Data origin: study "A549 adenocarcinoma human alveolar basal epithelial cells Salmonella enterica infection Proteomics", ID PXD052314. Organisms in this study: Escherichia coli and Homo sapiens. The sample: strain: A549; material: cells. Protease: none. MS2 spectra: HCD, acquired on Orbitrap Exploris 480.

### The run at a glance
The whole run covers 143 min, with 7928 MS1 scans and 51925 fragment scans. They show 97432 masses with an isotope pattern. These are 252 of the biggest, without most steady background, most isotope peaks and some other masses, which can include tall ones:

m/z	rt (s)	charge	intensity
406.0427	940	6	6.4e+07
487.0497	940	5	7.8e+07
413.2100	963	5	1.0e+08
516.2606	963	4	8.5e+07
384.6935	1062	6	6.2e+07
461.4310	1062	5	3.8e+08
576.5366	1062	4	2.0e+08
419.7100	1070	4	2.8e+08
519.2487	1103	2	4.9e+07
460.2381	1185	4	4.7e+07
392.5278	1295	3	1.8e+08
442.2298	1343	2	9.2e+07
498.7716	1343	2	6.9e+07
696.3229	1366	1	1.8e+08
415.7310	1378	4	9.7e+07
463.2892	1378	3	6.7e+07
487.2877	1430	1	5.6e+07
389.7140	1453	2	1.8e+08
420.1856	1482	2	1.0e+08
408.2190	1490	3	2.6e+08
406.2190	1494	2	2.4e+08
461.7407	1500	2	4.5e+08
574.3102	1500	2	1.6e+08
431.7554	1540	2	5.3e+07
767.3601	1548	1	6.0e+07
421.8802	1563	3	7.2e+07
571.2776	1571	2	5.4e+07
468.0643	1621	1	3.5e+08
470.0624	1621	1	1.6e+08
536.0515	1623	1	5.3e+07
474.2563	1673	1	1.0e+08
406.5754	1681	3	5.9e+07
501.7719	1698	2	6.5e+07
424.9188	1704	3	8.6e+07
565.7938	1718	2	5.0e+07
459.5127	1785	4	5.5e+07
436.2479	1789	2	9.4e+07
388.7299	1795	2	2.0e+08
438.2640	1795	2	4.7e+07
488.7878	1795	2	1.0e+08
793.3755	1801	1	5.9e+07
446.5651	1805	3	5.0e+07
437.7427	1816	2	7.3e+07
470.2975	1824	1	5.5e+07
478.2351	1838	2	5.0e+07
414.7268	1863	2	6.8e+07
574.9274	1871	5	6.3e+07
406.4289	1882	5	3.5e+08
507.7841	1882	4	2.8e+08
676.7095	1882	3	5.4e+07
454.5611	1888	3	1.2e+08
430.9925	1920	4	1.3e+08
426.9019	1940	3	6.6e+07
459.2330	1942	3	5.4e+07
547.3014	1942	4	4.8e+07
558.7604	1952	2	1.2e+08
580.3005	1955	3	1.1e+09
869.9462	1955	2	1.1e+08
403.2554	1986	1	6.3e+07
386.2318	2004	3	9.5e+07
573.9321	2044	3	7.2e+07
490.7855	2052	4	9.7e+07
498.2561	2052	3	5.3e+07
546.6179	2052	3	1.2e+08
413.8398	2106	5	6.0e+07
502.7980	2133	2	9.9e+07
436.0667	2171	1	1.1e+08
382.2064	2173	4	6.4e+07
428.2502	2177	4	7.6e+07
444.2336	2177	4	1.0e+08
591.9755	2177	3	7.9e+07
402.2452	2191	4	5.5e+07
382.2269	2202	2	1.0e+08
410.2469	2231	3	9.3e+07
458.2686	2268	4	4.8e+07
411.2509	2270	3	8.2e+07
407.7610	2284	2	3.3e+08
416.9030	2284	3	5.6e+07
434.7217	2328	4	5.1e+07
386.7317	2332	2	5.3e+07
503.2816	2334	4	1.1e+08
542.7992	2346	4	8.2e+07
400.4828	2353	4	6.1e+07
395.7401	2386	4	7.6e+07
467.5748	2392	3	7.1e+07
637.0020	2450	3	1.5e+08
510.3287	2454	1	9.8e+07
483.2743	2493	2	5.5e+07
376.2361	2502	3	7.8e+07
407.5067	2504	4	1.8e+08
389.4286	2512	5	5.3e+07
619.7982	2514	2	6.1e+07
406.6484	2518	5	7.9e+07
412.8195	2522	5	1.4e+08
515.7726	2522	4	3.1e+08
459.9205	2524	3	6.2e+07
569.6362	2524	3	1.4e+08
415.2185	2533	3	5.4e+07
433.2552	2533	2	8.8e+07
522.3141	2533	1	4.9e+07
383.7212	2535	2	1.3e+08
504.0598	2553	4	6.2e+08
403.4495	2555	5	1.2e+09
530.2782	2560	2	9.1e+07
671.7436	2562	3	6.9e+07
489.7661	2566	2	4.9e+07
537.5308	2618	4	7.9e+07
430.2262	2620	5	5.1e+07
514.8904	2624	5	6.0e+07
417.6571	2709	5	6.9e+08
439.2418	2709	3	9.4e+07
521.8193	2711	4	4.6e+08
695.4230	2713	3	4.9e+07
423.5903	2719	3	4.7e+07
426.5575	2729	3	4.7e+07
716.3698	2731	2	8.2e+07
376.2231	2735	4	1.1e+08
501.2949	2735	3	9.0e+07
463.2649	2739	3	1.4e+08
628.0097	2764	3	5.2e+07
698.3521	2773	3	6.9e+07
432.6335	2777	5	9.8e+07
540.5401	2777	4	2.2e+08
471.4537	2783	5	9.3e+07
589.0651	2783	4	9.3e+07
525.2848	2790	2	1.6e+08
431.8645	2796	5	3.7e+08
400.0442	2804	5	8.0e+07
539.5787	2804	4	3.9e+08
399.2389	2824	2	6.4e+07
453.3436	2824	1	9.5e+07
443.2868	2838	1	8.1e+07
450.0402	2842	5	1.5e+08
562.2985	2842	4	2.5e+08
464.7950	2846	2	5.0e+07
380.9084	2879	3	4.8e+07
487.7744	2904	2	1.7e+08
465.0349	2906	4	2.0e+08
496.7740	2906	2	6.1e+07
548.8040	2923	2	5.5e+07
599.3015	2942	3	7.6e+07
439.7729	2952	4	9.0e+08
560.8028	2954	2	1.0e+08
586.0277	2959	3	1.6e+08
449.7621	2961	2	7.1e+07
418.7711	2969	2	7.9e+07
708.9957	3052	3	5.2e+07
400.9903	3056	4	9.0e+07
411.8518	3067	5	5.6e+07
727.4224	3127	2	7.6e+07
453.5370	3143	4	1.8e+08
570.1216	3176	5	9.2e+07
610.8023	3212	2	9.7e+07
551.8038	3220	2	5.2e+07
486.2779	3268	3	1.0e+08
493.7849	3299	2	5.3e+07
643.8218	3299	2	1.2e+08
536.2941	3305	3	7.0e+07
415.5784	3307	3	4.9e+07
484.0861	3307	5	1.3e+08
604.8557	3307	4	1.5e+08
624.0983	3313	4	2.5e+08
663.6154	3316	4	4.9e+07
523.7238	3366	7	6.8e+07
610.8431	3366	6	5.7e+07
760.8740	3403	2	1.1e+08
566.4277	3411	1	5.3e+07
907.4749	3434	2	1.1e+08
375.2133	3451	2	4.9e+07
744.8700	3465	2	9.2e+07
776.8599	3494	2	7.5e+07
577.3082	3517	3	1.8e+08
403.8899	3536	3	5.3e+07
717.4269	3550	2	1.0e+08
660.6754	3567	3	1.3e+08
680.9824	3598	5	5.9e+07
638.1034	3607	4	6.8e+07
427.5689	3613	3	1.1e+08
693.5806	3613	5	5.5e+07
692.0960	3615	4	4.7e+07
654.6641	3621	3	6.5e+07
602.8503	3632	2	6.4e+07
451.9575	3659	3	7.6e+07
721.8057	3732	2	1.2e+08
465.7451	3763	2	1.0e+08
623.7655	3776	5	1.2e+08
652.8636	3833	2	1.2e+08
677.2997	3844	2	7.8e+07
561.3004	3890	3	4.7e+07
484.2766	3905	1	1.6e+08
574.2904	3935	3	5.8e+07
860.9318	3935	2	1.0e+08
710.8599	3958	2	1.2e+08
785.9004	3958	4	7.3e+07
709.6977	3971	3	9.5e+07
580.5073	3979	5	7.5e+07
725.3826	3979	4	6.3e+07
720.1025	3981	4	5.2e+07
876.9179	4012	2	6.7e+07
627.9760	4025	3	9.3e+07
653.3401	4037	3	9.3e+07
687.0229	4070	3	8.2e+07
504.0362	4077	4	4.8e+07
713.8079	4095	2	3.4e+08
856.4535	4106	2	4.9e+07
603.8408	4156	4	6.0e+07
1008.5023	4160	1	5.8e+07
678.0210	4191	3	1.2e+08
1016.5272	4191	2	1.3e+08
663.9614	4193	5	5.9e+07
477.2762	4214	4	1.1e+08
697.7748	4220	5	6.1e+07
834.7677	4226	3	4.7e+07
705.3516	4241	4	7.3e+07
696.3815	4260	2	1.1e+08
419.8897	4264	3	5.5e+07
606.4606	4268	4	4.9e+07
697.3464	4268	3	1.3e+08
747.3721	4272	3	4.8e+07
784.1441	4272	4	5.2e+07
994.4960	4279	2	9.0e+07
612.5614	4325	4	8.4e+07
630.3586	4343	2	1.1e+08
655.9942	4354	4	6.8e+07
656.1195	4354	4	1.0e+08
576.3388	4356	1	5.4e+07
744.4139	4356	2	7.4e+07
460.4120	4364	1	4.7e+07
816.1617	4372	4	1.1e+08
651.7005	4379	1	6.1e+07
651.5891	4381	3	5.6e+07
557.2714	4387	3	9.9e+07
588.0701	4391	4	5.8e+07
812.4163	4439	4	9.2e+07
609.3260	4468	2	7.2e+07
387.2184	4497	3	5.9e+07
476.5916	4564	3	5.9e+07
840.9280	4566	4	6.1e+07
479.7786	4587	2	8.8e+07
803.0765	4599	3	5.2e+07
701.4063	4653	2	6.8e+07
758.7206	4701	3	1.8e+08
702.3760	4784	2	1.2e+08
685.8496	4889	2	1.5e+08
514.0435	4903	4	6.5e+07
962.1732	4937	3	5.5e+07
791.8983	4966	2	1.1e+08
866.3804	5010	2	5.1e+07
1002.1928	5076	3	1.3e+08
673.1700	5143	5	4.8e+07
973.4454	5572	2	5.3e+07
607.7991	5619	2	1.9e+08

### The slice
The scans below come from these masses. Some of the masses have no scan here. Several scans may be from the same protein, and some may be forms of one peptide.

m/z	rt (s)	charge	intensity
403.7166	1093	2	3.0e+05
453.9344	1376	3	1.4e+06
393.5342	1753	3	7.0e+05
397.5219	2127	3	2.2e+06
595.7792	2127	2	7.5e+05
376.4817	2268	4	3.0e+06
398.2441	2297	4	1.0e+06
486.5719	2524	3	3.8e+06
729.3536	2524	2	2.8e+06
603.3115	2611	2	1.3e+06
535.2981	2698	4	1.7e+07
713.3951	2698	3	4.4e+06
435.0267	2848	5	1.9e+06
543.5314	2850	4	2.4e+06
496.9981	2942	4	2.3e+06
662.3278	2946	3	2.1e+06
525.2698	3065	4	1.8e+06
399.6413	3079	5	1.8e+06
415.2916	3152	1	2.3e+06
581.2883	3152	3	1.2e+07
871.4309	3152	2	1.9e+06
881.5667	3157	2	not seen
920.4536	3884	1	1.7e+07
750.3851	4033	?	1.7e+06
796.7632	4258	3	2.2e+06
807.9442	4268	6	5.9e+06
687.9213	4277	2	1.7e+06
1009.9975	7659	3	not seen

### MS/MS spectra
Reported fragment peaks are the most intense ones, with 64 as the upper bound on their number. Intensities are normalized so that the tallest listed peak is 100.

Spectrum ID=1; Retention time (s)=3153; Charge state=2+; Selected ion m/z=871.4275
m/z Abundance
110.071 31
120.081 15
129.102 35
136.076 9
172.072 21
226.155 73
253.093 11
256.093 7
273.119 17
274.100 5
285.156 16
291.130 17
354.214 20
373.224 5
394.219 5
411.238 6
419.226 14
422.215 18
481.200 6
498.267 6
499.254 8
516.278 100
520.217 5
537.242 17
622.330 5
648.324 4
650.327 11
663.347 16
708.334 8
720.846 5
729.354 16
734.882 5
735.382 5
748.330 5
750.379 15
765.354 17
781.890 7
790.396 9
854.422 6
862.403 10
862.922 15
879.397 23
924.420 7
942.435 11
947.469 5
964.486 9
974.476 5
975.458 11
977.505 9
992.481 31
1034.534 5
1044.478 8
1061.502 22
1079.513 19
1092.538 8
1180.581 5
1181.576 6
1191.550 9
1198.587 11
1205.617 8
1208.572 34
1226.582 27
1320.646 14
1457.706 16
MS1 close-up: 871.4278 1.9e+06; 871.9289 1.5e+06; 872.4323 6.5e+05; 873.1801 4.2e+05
Candidates, best first:
- NGIHDLDNISFPKQGS (99%)
Source protein: Proteasome subunit beta type-2 (PSMB2, P49721)
Ion assignments: 516.28 y(5), 226.16 int(PK), 1208.57 b(11)-H2O, 110.07 immonium H, 992.48 b(9), 1226.58 b(11), 879.40 b(8), 1061.50 b(10)-H2O, 172.07 b(2), 354.21 int(PKQ), 1079.51 b(10), 422.22 b(4), 291.13 y(3), 273.12 y(3)-H2O, 765.35 b(7), 537.24 b(5), 663.35 y(6), 1457.71 y(13), 729.35 y(13)++, 285.16 b(3), 750.38 y(7), 120.08 immonium F, 862.92 p-NH3++, 1320.65 y(12), 419.23 y(4), 650.33 b(6), 975.46 b(9)-NH3, 1198.59 a(11), 253.09 int(HD), 964.49 a(9), 977.51 y(9), 790.40 b(14)++, 1205.62 y(11), 1092.54 y(10), 499.25 y(5)-NH3, 781.89 b(14)-NH3++, 411.24 int(PKQG), 498.27 y(5)-H2O, 373.22 int(FPK), 274.10 y(3)-NH3, 974.48 b(9)-H2O, 520.22 b(5)-NH3, 748.33 b(7)-NH3, 394.22 a(4), 720.85 y(13)-NH3++, 622.33 a(6)

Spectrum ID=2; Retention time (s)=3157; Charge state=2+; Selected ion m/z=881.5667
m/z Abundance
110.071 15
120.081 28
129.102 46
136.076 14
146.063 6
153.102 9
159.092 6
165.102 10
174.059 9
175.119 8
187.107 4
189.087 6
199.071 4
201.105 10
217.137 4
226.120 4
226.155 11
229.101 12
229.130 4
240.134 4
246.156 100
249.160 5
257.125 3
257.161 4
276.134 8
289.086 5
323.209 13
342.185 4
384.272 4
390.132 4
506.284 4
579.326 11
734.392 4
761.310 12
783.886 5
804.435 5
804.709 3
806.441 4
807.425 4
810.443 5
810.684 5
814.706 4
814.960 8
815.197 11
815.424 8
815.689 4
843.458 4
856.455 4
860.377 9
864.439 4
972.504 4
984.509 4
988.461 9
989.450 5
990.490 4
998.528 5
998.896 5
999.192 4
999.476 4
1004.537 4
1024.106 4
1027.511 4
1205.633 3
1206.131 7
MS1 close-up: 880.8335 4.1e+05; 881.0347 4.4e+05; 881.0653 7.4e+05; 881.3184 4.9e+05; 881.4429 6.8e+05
Candidates, best first: not identified

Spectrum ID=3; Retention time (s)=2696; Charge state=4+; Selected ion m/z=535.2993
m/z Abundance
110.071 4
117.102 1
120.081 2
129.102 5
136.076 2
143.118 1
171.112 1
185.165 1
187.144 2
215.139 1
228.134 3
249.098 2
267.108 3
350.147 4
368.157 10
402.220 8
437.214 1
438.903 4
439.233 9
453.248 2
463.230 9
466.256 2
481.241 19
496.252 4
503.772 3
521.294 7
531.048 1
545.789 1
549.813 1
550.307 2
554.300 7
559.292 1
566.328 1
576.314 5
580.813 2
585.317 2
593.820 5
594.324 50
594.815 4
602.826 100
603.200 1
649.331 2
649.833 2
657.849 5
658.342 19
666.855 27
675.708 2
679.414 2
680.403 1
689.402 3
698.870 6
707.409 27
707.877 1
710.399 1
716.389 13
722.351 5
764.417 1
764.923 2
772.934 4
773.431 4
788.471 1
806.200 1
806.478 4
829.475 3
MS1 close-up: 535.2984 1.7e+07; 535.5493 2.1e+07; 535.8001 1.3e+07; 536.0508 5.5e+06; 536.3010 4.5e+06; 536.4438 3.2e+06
Candidates, best first:
- [+42.0106]-SHTILLVQPTKRPEGRTY (99%)
Source protein: Enhancer of rudimentary homolog (ERH, P84090)
Ion assignments: 602.83 y(10)++, 594.32 b(5), 707.41 b(6), 666.86 y(11)++, 481.24 b(4), 658.34 y(11)-NH3++, 716.39 y(12)++, 368.16 b(3), 439.23 y(3), 463.23 b(4)-H2O, 402.22 y(10)+++, 554.30 y(9)++, 722.35 y(6), 576.31 b(5)-H2O, 593.82 y(10)-H2O++, 657.85 y(11)-H2O++, 806.48 b(7), 773.43 y(13)++ 13C, 110.07 immonium H, 496.25 y(4), 772.93 y(13)++, 350.15 b(3)-H2O, 228.13 int(VQ), 689.40 b(6)-H2O, 267.11 b(2), 829.48 y(14)++, 503.77 y(8)++, 453.25 a(4), 187.14 int(TI-CO), 136.08 immonium Y, 679.41 a(6), 249.10 b(2)-H2O, 566.33 a(5), 764.42 y(13)-NH3++, 707.88 y(12)-NH3++, 215.14 int(TI), 545.79 y(9)-NH3++, 788.47 b(7)-H2O

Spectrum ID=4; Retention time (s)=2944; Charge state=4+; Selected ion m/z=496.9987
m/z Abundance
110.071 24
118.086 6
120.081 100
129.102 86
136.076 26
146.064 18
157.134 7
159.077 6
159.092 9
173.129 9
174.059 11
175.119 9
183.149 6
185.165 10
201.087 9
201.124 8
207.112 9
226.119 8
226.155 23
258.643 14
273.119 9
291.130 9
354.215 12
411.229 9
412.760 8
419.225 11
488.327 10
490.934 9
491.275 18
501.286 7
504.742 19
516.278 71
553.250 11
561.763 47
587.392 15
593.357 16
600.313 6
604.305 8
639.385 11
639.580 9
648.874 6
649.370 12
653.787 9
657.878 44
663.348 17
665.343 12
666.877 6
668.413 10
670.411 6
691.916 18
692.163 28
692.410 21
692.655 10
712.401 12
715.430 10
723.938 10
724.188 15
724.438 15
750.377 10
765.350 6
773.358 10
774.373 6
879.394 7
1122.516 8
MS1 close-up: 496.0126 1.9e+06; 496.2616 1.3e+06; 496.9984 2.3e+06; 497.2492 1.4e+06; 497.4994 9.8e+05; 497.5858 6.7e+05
Against scan 1, the neutral mass is about 243.13 Da heavier. Recurring here: that scan's y(3), y(4), y(5), y(6) and y(7). Moved by the same mass: scan 1's b(4) to 665.34 (b(6) here), b(8) to 1122.52 (b(10) here).
Candidates, best first:
- DKNGIHDLDNISFPKQGS (90%)
Source protein: Proteasome subunit beta type-2 (PSMB2, P49721)
Ion assignments: 120.08 immonium F, 516.28 y(5), 561.76 b(10)++, 110.07 immonium H, 504.74 b(9)++, 663.35 y(6), 258.64 y(5)++, 354.22 int(PKQ), 665.34 b(6), 419.23 y(4), 553.25 b(10)-NH3++, 750.38 y(7), 291.13 y(3), 273.12 y(3)-H2O, 226.12 b(2)-H2O, 1122.52 b(10), 501.29 int(FPKQ)

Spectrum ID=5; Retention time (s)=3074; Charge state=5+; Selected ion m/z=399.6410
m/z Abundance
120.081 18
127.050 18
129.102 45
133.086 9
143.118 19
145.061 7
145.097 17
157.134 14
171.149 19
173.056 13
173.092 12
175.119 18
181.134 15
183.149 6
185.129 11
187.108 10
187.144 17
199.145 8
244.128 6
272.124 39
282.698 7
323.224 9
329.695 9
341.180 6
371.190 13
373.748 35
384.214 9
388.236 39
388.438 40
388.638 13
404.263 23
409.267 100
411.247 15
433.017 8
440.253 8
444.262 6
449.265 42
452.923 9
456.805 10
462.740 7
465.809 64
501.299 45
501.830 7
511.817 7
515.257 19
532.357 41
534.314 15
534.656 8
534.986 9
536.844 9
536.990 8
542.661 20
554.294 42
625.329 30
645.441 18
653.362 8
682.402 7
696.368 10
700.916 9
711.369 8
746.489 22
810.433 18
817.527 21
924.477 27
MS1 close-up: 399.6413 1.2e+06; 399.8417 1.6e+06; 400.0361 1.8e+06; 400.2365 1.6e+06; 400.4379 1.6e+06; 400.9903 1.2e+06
Candidates, best first:
- GDVVPKDVNVAIAAIKTKR (99%)
Source protein: Tubulin alpha-8 chain (TUBA8, Q9NY65)
Ion assignments: 554.29 int(PKDVN), 532.36 y(4), 388.44 y(18)^5 13C, 388.24 y(18)^5, 272.12 b(3), 924.48 b(9), 404.26 y(3), 645.44 y(5), 175.12 y(1), 810.43 b(8), 173.06 b(2), 388.64 y(18)^5 13C2, 371.19 b(4), 323.22 y(5)++, 711.37 b(7), 440.25 int(VPKD), 653.36 int(PKDVNV), 462.74 b(9)++, 145.06 a(2), 341.18 int(PKD), 244.13 a(3)

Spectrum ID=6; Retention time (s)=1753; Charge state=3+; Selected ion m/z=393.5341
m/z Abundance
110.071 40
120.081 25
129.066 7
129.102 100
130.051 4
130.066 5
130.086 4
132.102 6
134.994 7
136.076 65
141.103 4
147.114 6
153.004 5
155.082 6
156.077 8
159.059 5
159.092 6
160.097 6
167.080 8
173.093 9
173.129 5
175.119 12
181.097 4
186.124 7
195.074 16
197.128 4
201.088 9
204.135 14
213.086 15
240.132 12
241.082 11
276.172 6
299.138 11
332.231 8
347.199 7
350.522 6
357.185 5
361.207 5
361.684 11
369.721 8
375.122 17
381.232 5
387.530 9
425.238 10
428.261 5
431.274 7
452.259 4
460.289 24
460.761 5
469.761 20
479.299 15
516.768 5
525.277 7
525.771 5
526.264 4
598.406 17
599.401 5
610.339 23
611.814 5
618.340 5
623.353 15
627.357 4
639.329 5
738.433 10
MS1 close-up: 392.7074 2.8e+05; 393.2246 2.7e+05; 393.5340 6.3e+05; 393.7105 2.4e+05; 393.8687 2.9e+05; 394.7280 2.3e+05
Candidates, best first:
- [-17.0265]-QEAEKMFKGK (99%)
Source protein: U2 small nuclear ribonucleoprotein A' (SNRPA1, P09661)
Ion assignments: 129.10 y(1)-H2O, 120.08 immonium F, 610.34 y(5), 469.76 y(8)++, 479.30 y(4), 213.09 a(2), 204.14 y(2), 241.08 b(2), 425.24 y(7)-H2O++, 738.43 y(6), 387.53 p-H2O+++, 332.23 y(3), 369.72 y(6)++, 525.28 y(9)-H2O++, 186.12 y(2)-H2O, 147.11 y(1), 525.77 y(9)-NH3++, 361.21 y(6)-NH3++, 130.09 y(1)-NH3

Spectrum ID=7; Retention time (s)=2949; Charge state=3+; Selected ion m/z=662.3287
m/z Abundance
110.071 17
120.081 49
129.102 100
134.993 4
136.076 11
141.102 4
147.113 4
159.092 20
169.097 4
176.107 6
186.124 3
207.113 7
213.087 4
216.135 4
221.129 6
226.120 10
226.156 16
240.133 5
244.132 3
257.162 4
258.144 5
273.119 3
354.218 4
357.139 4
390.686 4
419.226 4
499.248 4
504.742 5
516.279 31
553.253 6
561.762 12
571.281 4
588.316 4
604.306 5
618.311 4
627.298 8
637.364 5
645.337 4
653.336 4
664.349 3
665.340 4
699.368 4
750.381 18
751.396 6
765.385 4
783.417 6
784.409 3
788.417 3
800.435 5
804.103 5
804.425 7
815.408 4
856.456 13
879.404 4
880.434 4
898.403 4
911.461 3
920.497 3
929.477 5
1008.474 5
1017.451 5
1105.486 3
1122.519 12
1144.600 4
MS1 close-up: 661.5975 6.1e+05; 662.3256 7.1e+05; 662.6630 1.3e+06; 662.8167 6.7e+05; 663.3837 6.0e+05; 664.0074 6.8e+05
The same neutral mass as scan 4, in a different charge state and at about the same time. Shared peaks include that scan's b(6), b(9)++, b(10), b(10)++, y(4), y(5) and y(7).
Candidates, best first:
- DKNGIHDLDNISFPKQGS (90%)
Source protein: Proteasome subunit beta type-2 (PSMB2, P49721)
Ion assignments: 120.08 immonium F, 516.28 y(5), 750.38 y(7), 110.07 immonium H, 1122.52 b(10), 561.76 b(10)++, 226.12 b(2)-H2O, 553.25 b(10)-NH3++, 504.74 b(9)++, 1008.47 b(9), 390.69 b(7)++, 419.23 y(4), 665.34 b(6), 645.34 y(6)-H2O, 216.14 a(2), 499.25 y(5)-NH3, 618.31 b(11)++, 273.12 y(3)-H2O, 1105.49 b(10)-NH3, 244.13 b(2)

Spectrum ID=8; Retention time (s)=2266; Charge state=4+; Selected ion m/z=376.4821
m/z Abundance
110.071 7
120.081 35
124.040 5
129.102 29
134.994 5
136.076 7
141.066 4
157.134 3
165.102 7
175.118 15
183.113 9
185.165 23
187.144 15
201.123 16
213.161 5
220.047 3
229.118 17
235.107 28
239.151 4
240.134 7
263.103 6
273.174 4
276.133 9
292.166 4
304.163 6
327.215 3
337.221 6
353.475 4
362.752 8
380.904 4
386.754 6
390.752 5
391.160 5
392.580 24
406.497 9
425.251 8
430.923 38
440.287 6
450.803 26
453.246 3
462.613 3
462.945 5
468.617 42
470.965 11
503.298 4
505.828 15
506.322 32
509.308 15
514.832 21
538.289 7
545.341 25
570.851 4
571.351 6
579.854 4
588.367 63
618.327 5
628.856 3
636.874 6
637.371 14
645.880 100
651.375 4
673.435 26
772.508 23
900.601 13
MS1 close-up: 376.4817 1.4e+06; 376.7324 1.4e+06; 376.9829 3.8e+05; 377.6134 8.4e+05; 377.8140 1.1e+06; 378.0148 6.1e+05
Candidates, best first:
- VLDFQKVKLKER (99%)
Source protein: U2 small nuclear ribonucleoprotein A' (SNRPA1, P09661)
Ion assignments: 645.88 y(10)++, 588.37 y(9)++, 468.62 y(11)+++, 430.92 y(10)+++, 120.08 immonium F, 506.32 y(8)-NH3++, 235.11 int(DF-CO), 673.44 y(5), 450.80 y(7)++, 545.34 y(4), 392.58 y(9)+++, 185.17 a(2), 772.51 y(6), 514.83 y(8)++, 229.12 int(LD), 201.12 int(LD-CO), 505.83 y(8)-H2O++, 175.12 y(1), 637.37 y(10)-NH3++, 900.60 y(7), 276.13 int(FQ), 337.22 y(5)++, 386.75 y(6)++, 304.16 y(2), 636.87 y(10)-H2O++, 263.10 int(DF), 213.16 b(2), 391.16 int(DFQ), 503.30 int(FQKV), 579.85 y(9)-NH3++, 273.17 y(4)++

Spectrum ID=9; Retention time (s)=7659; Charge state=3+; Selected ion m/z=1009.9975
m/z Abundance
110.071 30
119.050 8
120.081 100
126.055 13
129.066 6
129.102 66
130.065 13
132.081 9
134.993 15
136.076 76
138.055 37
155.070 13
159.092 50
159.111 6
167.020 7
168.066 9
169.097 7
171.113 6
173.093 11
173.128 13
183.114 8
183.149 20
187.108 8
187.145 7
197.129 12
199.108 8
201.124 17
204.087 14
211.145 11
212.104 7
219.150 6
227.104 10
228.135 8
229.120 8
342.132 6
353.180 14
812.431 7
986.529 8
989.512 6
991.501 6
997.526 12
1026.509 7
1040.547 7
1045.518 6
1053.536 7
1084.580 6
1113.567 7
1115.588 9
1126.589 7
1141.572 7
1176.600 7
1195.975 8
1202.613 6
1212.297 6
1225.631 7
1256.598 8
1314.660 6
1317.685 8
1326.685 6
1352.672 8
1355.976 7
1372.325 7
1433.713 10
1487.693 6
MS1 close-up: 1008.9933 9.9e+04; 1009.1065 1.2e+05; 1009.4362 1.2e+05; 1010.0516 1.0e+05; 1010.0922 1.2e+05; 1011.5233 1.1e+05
Candidates, best first: unassigned

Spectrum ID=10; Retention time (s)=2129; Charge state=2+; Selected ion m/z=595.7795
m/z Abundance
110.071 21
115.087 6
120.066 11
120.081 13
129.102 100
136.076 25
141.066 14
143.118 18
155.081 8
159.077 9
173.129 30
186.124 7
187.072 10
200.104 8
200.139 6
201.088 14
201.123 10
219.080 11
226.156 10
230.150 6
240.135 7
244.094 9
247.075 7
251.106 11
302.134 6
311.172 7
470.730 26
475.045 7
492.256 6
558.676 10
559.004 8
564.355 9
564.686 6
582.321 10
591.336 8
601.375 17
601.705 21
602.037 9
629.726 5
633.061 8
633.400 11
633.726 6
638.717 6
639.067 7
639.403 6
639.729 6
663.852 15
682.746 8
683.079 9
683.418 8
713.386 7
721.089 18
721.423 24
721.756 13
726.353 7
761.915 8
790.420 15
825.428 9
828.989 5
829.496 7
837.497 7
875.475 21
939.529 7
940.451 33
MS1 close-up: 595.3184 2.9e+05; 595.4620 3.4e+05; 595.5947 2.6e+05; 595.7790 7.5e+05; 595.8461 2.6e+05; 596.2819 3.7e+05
Candidates, best first:
- PKHEFSVDMT (99%)
Source protein: Copper transport protein ATOX1 (ATOX1, O00244)
Ion assignments: 940.45 b(8), 470.73 b(8)++, 110.07 immonium H, 120.08 immonium F, 120.07 y(1), 251.11 y(2), 226.16 b(2), 825.43 b(7), 726.35 b(6), 492.26 b(4)

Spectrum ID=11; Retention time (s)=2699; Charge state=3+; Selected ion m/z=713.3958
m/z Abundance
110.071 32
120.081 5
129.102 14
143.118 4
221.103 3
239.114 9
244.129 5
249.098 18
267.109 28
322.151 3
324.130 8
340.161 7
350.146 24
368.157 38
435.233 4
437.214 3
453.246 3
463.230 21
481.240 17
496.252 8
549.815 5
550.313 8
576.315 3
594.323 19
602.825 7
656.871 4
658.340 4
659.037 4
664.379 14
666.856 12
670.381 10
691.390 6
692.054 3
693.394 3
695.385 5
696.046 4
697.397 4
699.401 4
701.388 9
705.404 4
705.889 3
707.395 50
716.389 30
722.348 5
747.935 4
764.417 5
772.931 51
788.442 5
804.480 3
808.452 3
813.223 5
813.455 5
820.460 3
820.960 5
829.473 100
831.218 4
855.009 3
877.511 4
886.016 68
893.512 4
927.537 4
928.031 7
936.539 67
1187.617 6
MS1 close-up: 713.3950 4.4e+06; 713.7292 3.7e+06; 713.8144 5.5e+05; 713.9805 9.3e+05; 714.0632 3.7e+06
The same neutral mass as scan 3, in a different charge state and at about the same time. Shared peaks include scan 3's b(5), y(4), y(6), y(10)++, y(11)++, y(12)++, y(13)++ and y(14)++.
Candidates, best first:
- [+42.0106]-SHTILLVQPTKRPEGRTY (99%)
Source protein: Enhancer of rudimentary homolog (ERH, P84090)
Ion assignments: 829.47 y(14)++, 886.02 y(15)++, 936.54 y(16)++, 772.93 y(13)++, 368.16 b(3), 110.07 immonium H, 716.39 y(12)++, 267.11 b(2), 350.15 b(3)-H2O, 463.23 b(4)-H2O, 594.32 b(5), 249.10 b(2)-H2O, 481.24 b(4), 666.86 y(11)++, 670.38 y(17)+++, 239.11 a(2), 496.25 y(4), 602.83 y(10)++, 928.03 y(16)-NH3++, 340.16 a(3), 1187.62 y(10)-NH3, 722.35 y(6), 813.46 b(14)-NH3++, 820.96 y(14)-NH3++, 764.42 y(13)-NH3++, 927.54 y(16)-H2O++, 658.34 y(11)-NH3++, 576.32 b(5)-H2O, 820.46 y(14)-H2O++, 453.25 a(4)

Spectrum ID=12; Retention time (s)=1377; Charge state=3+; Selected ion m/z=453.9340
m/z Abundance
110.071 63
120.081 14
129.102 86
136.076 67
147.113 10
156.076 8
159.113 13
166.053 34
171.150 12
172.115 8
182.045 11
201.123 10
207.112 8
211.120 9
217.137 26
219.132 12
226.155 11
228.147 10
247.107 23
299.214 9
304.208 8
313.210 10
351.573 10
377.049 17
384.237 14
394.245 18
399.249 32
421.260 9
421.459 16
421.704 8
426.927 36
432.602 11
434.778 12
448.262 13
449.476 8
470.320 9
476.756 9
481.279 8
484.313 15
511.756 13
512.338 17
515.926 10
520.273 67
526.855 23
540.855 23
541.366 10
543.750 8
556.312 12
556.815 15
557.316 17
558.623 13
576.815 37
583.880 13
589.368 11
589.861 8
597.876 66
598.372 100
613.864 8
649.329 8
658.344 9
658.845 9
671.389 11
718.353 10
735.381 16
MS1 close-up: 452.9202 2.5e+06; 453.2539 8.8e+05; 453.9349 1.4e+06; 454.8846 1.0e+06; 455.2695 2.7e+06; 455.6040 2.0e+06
Candidates, best first:
- RVQKLSRVINM[+15.9949] (99%)
Source protein: 26S proteasome non-ATPase regulatory subunit 6 (PSMD6, Q15008)
Ion assignments: 597.88 b(10)++, 166.05 y(1), 540.86 b(9)++, 512.34 b(4), 735.38 y(6), 484.31 b(8)++, 384.24 b(3), 120.08 b(2)-NH3++, 448.26 p-NH3+++, 434.78 b(7)++, 432.60 p-CH4SO+++, 589.37 b(10)-NH3++, 671.39 y(6)-CH4SO, 718.35 y(6)-NH3, 313.21 b(5)++, 304.21 b(5)-H2O++

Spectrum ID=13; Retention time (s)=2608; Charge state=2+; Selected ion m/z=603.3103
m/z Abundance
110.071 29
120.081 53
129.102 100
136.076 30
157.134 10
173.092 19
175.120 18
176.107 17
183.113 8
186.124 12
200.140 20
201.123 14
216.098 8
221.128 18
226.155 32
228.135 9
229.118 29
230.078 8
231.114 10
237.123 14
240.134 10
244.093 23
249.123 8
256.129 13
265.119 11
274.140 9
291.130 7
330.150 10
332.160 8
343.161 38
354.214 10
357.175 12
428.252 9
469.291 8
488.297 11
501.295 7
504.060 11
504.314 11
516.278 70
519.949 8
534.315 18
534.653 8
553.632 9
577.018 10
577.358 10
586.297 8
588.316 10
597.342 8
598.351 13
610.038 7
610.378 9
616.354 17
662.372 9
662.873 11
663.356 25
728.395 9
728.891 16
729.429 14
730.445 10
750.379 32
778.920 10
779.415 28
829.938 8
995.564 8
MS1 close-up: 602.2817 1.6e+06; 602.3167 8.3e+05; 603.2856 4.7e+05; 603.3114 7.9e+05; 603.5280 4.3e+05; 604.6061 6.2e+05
Against scan 1, the neutral mass is about 536.23 Da lighter. The peaks in common include that scan's y(3), y(5) and y(7). Moved by the same mass: that scan's b(7) to 229.12 (b(2) here), b(8) to 343.16 (b(3) here).
Candidates, best first:
- LDNISFPKQGS (99%)
Source protein: Proteasome subunit beta type-2 (PSMB2, P49721)
Ion assignments: 516.28 y(5), 120.08 immonium F, 343.16 b(3), 750.38 y(7), 229.12 b(2), 201.12 a(2), 354.21 int(PKQ), 332.16 int(SFP), 291.13 y(3)

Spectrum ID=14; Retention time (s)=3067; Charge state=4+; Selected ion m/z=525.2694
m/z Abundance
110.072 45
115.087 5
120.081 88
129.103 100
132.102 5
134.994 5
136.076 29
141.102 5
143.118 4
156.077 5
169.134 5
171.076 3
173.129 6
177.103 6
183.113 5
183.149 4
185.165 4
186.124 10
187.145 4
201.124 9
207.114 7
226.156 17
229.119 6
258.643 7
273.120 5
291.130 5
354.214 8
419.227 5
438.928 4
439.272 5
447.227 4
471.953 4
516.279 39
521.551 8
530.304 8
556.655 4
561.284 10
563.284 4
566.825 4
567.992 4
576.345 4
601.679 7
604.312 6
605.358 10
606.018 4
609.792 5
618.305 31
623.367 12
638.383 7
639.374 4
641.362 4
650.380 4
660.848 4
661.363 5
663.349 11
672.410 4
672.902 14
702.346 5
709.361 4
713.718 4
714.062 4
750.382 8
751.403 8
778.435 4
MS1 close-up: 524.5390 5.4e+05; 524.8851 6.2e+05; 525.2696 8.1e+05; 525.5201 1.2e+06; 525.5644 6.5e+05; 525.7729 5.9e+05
Against scan 4, the neutral mass is about 113.08 Da heavier. Shared peaks include that scan's y(3), y(4), y(5), y(5)++, y(6) and y(7). Moved by the same mass, divided by the ion's charge: scan 4's b(9)++ to 561.28 (b(10)++ here), b(10)++ to 618.31 (b(11)++ here).
Candidates, best first:
- IDKNGIHDLDNISFPKQGS (99%)
Source protein: Proteasome subunit beta type-2 (PSMB2, P49721)
Ion assignments: 120.08 immonium F, 110.07 immonium H, 516.28 y(5), 618.31 b(11)++, 226.16 int(PK), 663.35 y(6), 561.28 b(10)++, 201.12 a(2), 354.21 int(PKQ), 750.38 y(7), 258.64 y(5)++, 229.12 b(2), 419.23 y(4), 291.13 y(3), 273.12 y(3)-H2O, 609.79 b(11)-NH3++, 709.36 b(13)-H2O++, 641.36 b(6), 447.23 b(8)++

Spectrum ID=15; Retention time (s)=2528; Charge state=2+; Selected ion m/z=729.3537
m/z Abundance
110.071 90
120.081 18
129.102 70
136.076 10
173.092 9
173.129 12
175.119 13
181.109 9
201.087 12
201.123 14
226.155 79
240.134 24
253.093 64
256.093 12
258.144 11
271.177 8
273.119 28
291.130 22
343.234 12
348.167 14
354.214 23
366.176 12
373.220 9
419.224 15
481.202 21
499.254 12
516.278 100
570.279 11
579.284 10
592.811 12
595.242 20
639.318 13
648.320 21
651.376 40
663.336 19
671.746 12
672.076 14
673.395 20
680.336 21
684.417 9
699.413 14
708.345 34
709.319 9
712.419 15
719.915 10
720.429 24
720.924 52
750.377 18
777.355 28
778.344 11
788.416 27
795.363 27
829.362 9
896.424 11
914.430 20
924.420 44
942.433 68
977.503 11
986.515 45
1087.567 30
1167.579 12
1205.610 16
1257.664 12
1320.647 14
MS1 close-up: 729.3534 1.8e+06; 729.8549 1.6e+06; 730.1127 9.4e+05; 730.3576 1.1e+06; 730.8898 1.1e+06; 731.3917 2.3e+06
Relative to scan 13, the neutral mass is about 252.09 Da heavier. Recurring here: that scan's y(3), y(5) and y(7). Moved by the same mass: scan 13's b(2) to 481.20 (b(4) here), b(3) to 595.24 (b(5) here).
Candidates, best first:
- HDLDNISFPKQGS (99%)
Source protein: Proteasome subunit beta type-2 (PSMB2, P49721)
Ion assignments: 516.28 y(5), 110.07 immonium H, 226.16 int(PK), 942.43 b(8), 253.09 b(2), 924.42 b(8)-H2O, 777.36 b(7)-H2O, 273.12 y(3)-H2O, 795.36 b(7), 354.21 int(PKQ), 291.13 y(3), 648.32 b(11)++, 481.20 b(4), 595.24 b(5), 914.43 a(8), 663.34 y(6), 750.38 y(7), 120.08 immonium F, 1205.61 y(11), 419.22 y(4), 1320.65 y(12), 201.12 int(IS), 348.17 b(3)-H2O, 639.32 b(11)-H2O++, 173.13 int(IS-CO), 366.18 b(3), 1167.58 b(10), 499.25 y(5)-NH3, 778.34 b(7)-NH3, 977.50 y(9), 373.22 int(FPK)

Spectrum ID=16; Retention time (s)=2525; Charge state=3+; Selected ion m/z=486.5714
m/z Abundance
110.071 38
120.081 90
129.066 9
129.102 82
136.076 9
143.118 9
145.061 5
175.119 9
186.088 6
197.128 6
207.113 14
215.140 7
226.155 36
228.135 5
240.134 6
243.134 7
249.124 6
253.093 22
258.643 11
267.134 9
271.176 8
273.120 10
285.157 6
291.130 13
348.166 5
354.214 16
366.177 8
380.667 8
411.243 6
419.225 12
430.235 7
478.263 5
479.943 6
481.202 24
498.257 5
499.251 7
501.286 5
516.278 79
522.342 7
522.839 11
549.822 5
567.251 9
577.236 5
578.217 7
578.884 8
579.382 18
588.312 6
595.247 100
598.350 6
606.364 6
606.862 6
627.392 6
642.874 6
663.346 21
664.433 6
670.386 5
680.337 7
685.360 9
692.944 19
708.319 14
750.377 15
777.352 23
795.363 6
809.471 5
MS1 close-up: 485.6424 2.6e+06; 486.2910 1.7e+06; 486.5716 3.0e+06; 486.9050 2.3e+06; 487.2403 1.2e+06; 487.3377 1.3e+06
Same neutral mass as scan 15, in a different charge state and at about the same time. Shared peaks include scan 15's b(4), b(5), b(7), y(3), y(4), y(5), y(6) and y(7).
Candidates, best first:
- HDLDNISFPKQGS (99%)
Source protein: Proteasome subunit beta type-2 (PSMB2, P49721)
Ion assignments: 595.25 b(5), 120.08 immonium F, 516.28 y(5), 110.07 immonium H, 226.16 int(PK), 481.20 b(4), 777.35 b(7)-H2O, 253.09 b(2), 663.35 y(6), 354.21 int(PKQ), 750.38 y(7), 291.13 y(3), 419.23 y(4), 258.64 y(5)++, 273.12 y(3)-H2O, 567.25 a(5), 366.18 b(3), 578.22 b(5)-NH3, 499.25 y(5)-NH3, 795.36 b(7), 186.09 int(QG), 228.14 int(NI), 577.24 b(5)-H2O, 501.29 int(FPKQ), 348.17 b(3)-H2O, 145.06 y(2)-H2O

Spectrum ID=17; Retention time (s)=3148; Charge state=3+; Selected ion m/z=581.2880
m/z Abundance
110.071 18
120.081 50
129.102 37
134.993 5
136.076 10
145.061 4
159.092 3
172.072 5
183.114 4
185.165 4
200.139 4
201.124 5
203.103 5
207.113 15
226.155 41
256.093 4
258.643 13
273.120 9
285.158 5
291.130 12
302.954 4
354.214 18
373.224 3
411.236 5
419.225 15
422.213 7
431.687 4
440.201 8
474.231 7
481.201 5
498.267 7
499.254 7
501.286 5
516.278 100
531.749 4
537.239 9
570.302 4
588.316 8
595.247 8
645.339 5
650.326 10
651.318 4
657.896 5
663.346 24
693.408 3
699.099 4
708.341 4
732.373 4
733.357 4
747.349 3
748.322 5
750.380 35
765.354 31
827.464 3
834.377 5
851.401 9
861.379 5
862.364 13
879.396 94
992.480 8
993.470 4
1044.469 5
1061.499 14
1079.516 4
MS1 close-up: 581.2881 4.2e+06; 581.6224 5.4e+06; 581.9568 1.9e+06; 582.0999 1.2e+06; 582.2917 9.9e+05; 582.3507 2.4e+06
Same neutral mass as scan 1, at another charge and at about the same time. Shared peaks include scan 1's b(8), b(9), b(10), y(3), y(4), y(5), y(6) and y(7).
Candidates, best first:
- NGIHDLDNISFPKQGS (99%)
Source protein: Proteasome subunit beta type-2 (PSMB2, P49721)
Ion assignments: 516.28 y(5), 879.40 b(8), 120.08 immonium F, 226.16 int(PK), 750.38 y(7), 765.35 b(7), 663.35 y(6), 110.07 immonium H, 354.21 int(PKQ), 419.23 y(4), 1061.50 b(10)-H2O, 862.36 b(8)-NH3, 258.64 y(5)++, 291.13 y(3), 650.33 b(6), 273.12 y(3)-H2O, 537.24 b(5), 851.40 a(8), 992.48 b(9), 440.20 b(8)++, 499.25 y(5)-NH3, 498.27 y(5)-H2O, 422.21 b(4), 411.24 int(PKQG), 285.16 b(3), 748.32 b(7)-NH3, 201.12 int(IS), 172.07 b(2), 645.34 y(6)-H2O, 481.20 int(HDLD), 501.29 int(FPKQ), 861.38 b(8)-H2O, 1079.52 b(10), 431.69 b(8)-NH3++, 531.75 b(10)-NH3++, 733.36 y(7)-NH3, 732.37 y(7)-H2O, 183.11 int(IS-H2O), 145.06 y(2)-H2O, 747.35 b(7)-H2O, 373.22 int(FPK)

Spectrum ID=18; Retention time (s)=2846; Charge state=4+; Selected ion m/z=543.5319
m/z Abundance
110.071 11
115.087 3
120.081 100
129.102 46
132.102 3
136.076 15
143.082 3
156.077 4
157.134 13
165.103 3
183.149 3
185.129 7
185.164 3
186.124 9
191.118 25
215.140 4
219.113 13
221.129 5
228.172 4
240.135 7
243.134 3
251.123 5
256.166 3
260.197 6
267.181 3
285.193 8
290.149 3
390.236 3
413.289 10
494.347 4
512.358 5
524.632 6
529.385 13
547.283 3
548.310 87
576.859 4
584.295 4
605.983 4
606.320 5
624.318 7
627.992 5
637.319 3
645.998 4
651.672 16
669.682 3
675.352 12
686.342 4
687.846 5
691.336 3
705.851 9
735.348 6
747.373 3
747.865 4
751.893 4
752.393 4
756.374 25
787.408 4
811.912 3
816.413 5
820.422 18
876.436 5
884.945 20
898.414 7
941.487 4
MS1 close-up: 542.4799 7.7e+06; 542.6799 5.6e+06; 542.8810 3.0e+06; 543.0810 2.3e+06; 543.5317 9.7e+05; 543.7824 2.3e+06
Candidates, best first:
- FAALEKTYYERLPYRNH (99%)
Source protein: CWF19-like protein 1 (CWF19L1, Q69YN2)
Ion assignments: 120.08 immonium F, 191.12 a(2), 756.37 y(11)++, 884.95 y(13)++, 820.42 y(12)++, 651.67 y(15)+++, 136.08 immonium Y, 219.11 b(2), 157.13 int(AL-CO), 675.35 y(16)+++, 110.07 immonium H, 705.85 y(10)++, 185.13 int(AL), 624.32 y(9)++, 627.99 y(14)+++, 876.44 y(13)-NH3++, 686.34 y(5), 747.87 y(11)-NH3++, 941.49 y(14)++, 156.08 y(1), 215.14 int(LE-CO), 547.28 y(12)+++, 115.09 int(AA-CO), 811.91 y(12)-NH3++, 143.08 int(AA), 243.13 int(LE), 747.37 y(11)-H2O++, 256.17 int(AAL), 290.15 b(3)

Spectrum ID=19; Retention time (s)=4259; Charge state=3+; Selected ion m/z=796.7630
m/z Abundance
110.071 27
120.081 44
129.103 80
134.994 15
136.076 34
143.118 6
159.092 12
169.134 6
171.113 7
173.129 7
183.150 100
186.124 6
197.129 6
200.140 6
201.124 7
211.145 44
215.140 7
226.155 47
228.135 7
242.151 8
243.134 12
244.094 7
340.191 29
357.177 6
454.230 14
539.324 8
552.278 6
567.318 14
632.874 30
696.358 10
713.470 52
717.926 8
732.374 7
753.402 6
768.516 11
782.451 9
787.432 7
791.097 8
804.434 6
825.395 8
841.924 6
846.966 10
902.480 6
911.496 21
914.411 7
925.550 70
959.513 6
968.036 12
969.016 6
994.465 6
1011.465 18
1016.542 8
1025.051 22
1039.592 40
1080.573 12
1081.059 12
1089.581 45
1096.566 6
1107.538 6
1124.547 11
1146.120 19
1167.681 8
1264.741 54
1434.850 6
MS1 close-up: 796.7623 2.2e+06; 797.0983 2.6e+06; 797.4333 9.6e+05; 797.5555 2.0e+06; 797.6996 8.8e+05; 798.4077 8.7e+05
Candidates, best first:
- PLENLEEEGLPKNPDLRIAQL (99%)
Source protein: 26S proteasome non-ATPase regulatory subunit 6 (PSMD6, Q15008)
Ion assignments: 183.15 a(2), 925.55 y(8), 1264.74 y(11), 713.47 y(6), 226.16 int(PK), 1089.58 y(19)++, 211.15 b(2), 1039.59 y(9), 632.87 y(11)++, 340.19 b(3), 1025.05 y(18)++, 911.50 y(16)++, 1146.12 y(20)++, 1011.47 b(9), 454.23 b(4), 567.32 b(5), 243.13 y(2)-NH3, 968.04 y(17)++, 1081.06 y(19)-NH3++, 1080.57 y(19)-H2O++, 1124.55 b(10), 696.36 b(6), 846.97 y(15)++, 782.45 y(14)++, 1167.68 y(10), 791.10 p-NH3+++, 242.15 y(2)-H2O, 539.32 a(5), 717.93 y(13)++, 1016.54 y(18)-NH3++, 825.40 b(7), 171.11 int(GL), 732.37 b(13)++, 228.14 int(NL), 244.09 int(EN), 143.12 int(GL-CO), 357.18 int(LEN), 200.14 int(NL-CO), 552.28 int(PKNPD), 902.48 y(16)-H2O++, 959.51 y(17)-NH3++, 1434.85 y(13), 1107.54 b(10)-NH3

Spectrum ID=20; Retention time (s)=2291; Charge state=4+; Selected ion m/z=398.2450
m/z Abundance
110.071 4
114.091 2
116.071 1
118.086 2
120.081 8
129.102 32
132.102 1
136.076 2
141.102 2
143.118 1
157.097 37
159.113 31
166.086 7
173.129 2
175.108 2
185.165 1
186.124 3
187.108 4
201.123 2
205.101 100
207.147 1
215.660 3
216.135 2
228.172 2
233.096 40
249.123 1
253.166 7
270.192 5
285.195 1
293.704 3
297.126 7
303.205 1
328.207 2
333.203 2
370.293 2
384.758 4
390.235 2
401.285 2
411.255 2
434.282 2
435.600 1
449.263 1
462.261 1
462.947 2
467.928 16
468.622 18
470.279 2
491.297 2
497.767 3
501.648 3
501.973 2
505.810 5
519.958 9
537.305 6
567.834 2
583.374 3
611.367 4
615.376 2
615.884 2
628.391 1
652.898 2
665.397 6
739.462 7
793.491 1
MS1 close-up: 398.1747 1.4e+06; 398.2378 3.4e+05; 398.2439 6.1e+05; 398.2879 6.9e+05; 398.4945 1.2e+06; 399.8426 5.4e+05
Candidates, best first:
- SVIRPPFKKFSKGV (99%)
Source protein: Dynactin subunit 5 (DCTN5, Q9BTE1)
Ion assignments: 157.10 y(2)-H2O, 159.11 a(2), 468.62 y(12)+++, 120.08 immonium F, 665.40 y(6), 537.31 y(5), 187.11 b(2), 501.65 y(13)+++, 567.83 y(10)++, 470.28 int(PPFK), 118.09 y(1), 390.24 y(4), 333.20 y(6)++, 491.30 int(KKFS), 175.11 y(2), 303.21 y(3), 793.49 y(7)

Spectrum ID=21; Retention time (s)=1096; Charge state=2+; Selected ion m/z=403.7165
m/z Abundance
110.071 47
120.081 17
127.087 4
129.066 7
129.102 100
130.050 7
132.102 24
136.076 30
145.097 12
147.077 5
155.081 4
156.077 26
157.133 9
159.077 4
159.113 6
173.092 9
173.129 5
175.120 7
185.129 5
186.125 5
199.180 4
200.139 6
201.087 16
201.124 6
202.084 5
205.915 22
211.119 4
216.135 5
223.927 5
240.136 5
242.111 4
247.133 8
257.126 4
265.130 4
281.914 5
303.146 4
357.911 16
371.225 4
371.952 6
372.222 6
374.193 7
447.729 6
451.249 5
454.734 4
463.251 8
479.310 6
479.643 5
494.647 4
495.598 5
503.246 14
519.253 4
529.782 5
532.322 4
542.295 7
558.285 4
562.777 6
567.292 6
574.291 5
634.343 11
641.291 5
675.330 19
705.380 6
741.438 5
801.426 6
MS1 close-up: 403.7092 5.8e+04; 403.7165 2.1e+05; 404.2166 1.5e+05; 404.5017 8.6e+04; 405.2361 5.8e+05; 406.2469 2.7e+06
Candidates, best first:
- TAKASTDL (85%)
- TASAKTDL (15%)
The evidence is split between these peptides.
Source protein: Lipoma-preferred partner (LPP, Q93052)
Ion assignments (top candidate): 132.10 y(1), 675.33 b(7), 145.10 a(2), 634.34 y(6), 173.09 b(2), 247.13 y(2), 542.30 b(6)-H2O, 372.22 b(4), 705.38 y(7), 155.08 b(2)-H2O

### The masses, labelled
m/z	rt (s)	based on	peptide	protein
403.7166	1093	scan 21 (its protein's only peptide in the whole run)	TAKASTDL	LPP (rests on one peptide)
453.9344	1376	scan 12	RVQKLSRVINM[+15.9949]	PSMD6
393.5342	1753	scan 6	[-17.0265]-QEAEKMFKGK	SNRPA1
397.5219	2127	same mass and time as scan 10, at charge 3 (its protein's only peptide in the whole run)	PKHEFSVDMT	ATOX1 (rests on one peptide)
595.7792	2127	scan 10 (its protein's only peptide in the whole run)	PKHEFSVDMT	ATOX1 (rests on one peptide)
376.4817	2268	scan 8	VLDFQKVKLKER	SNRPA1
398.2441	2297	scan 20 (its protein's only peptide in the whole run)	SVIRPPFKKFSKGV	DCTN5 (rests on one peptide)
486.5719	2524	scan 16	HDLDNISFPKQGS	PSMB2
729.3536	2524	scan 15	HDLDNISFPKQGS	PSMB2
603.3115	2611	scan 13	LDNISFPKQGS	PSMB2
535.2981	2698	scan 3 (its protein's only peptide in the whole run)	[+42.0106]-SHTILLVQPTKRPEGRTY	ERH (rests on one peptide)
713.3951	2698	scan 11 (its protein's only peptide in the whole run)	[+42.0106]-SHTILLVQPTKRPEGRTY	ERH (rests on one peptide)
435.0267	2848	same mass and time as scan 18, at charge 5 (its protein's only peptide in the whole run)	FAALEKTYYERLPYRNH	CWF19L1 (rests on one peptide)
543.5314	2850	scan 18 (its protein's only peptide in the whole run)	FAALEKTYYERLPYRNH	CWF19L1 (rests on one peptide)
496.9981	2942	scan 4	DKNGIHDLDNISFPKQGS	PSMB2
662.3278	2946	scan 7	DKNGIHDLDNISFPKQGS	PSMB2
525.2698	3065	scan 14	IDKNGIHDLDNISFPKQGS	PSMB2
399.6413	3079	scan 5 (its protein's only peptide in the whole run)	GDVVPKDVNVAIAAIKTKR	TUBA8 (rests on one peptide)
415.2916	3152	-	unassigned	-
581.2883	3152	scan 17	NGIHDLDNISFPKQGS	PSMB2
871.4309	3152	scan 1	NGIHDLDNISFPKQGS	PSMB2
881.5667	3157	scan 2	unassigned	-
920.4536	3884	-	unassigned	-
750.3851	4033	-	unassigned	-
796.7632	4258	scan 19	PLENLEEEGLPKNPDLRIAQL	PSMD6
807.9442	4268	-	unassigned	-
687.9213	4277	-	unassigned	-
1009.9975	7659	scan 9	unassigned	-

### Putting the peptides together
- Scans 1, 4, 7, 13, 14, 15, 16 and 17: 5 peptides of Proteasome subunit beta type-2 (PSMB2, P49721). These scans cover residues 183-201 of its 201 residues.
- Scans 6 and 8: 2 peptides of U2 small nuclear ribonucleoprotein A' (SNRPA1, P09661). These scans cover residues 144-165 of its 255 residues.
- Scans 12 and 19: 2 peptides of 26S proteasome non-ATPase regulatory subunit 6 (PSMD6, Q15008). These scans cover residues 2-22 and 379-389 of its 389 residues.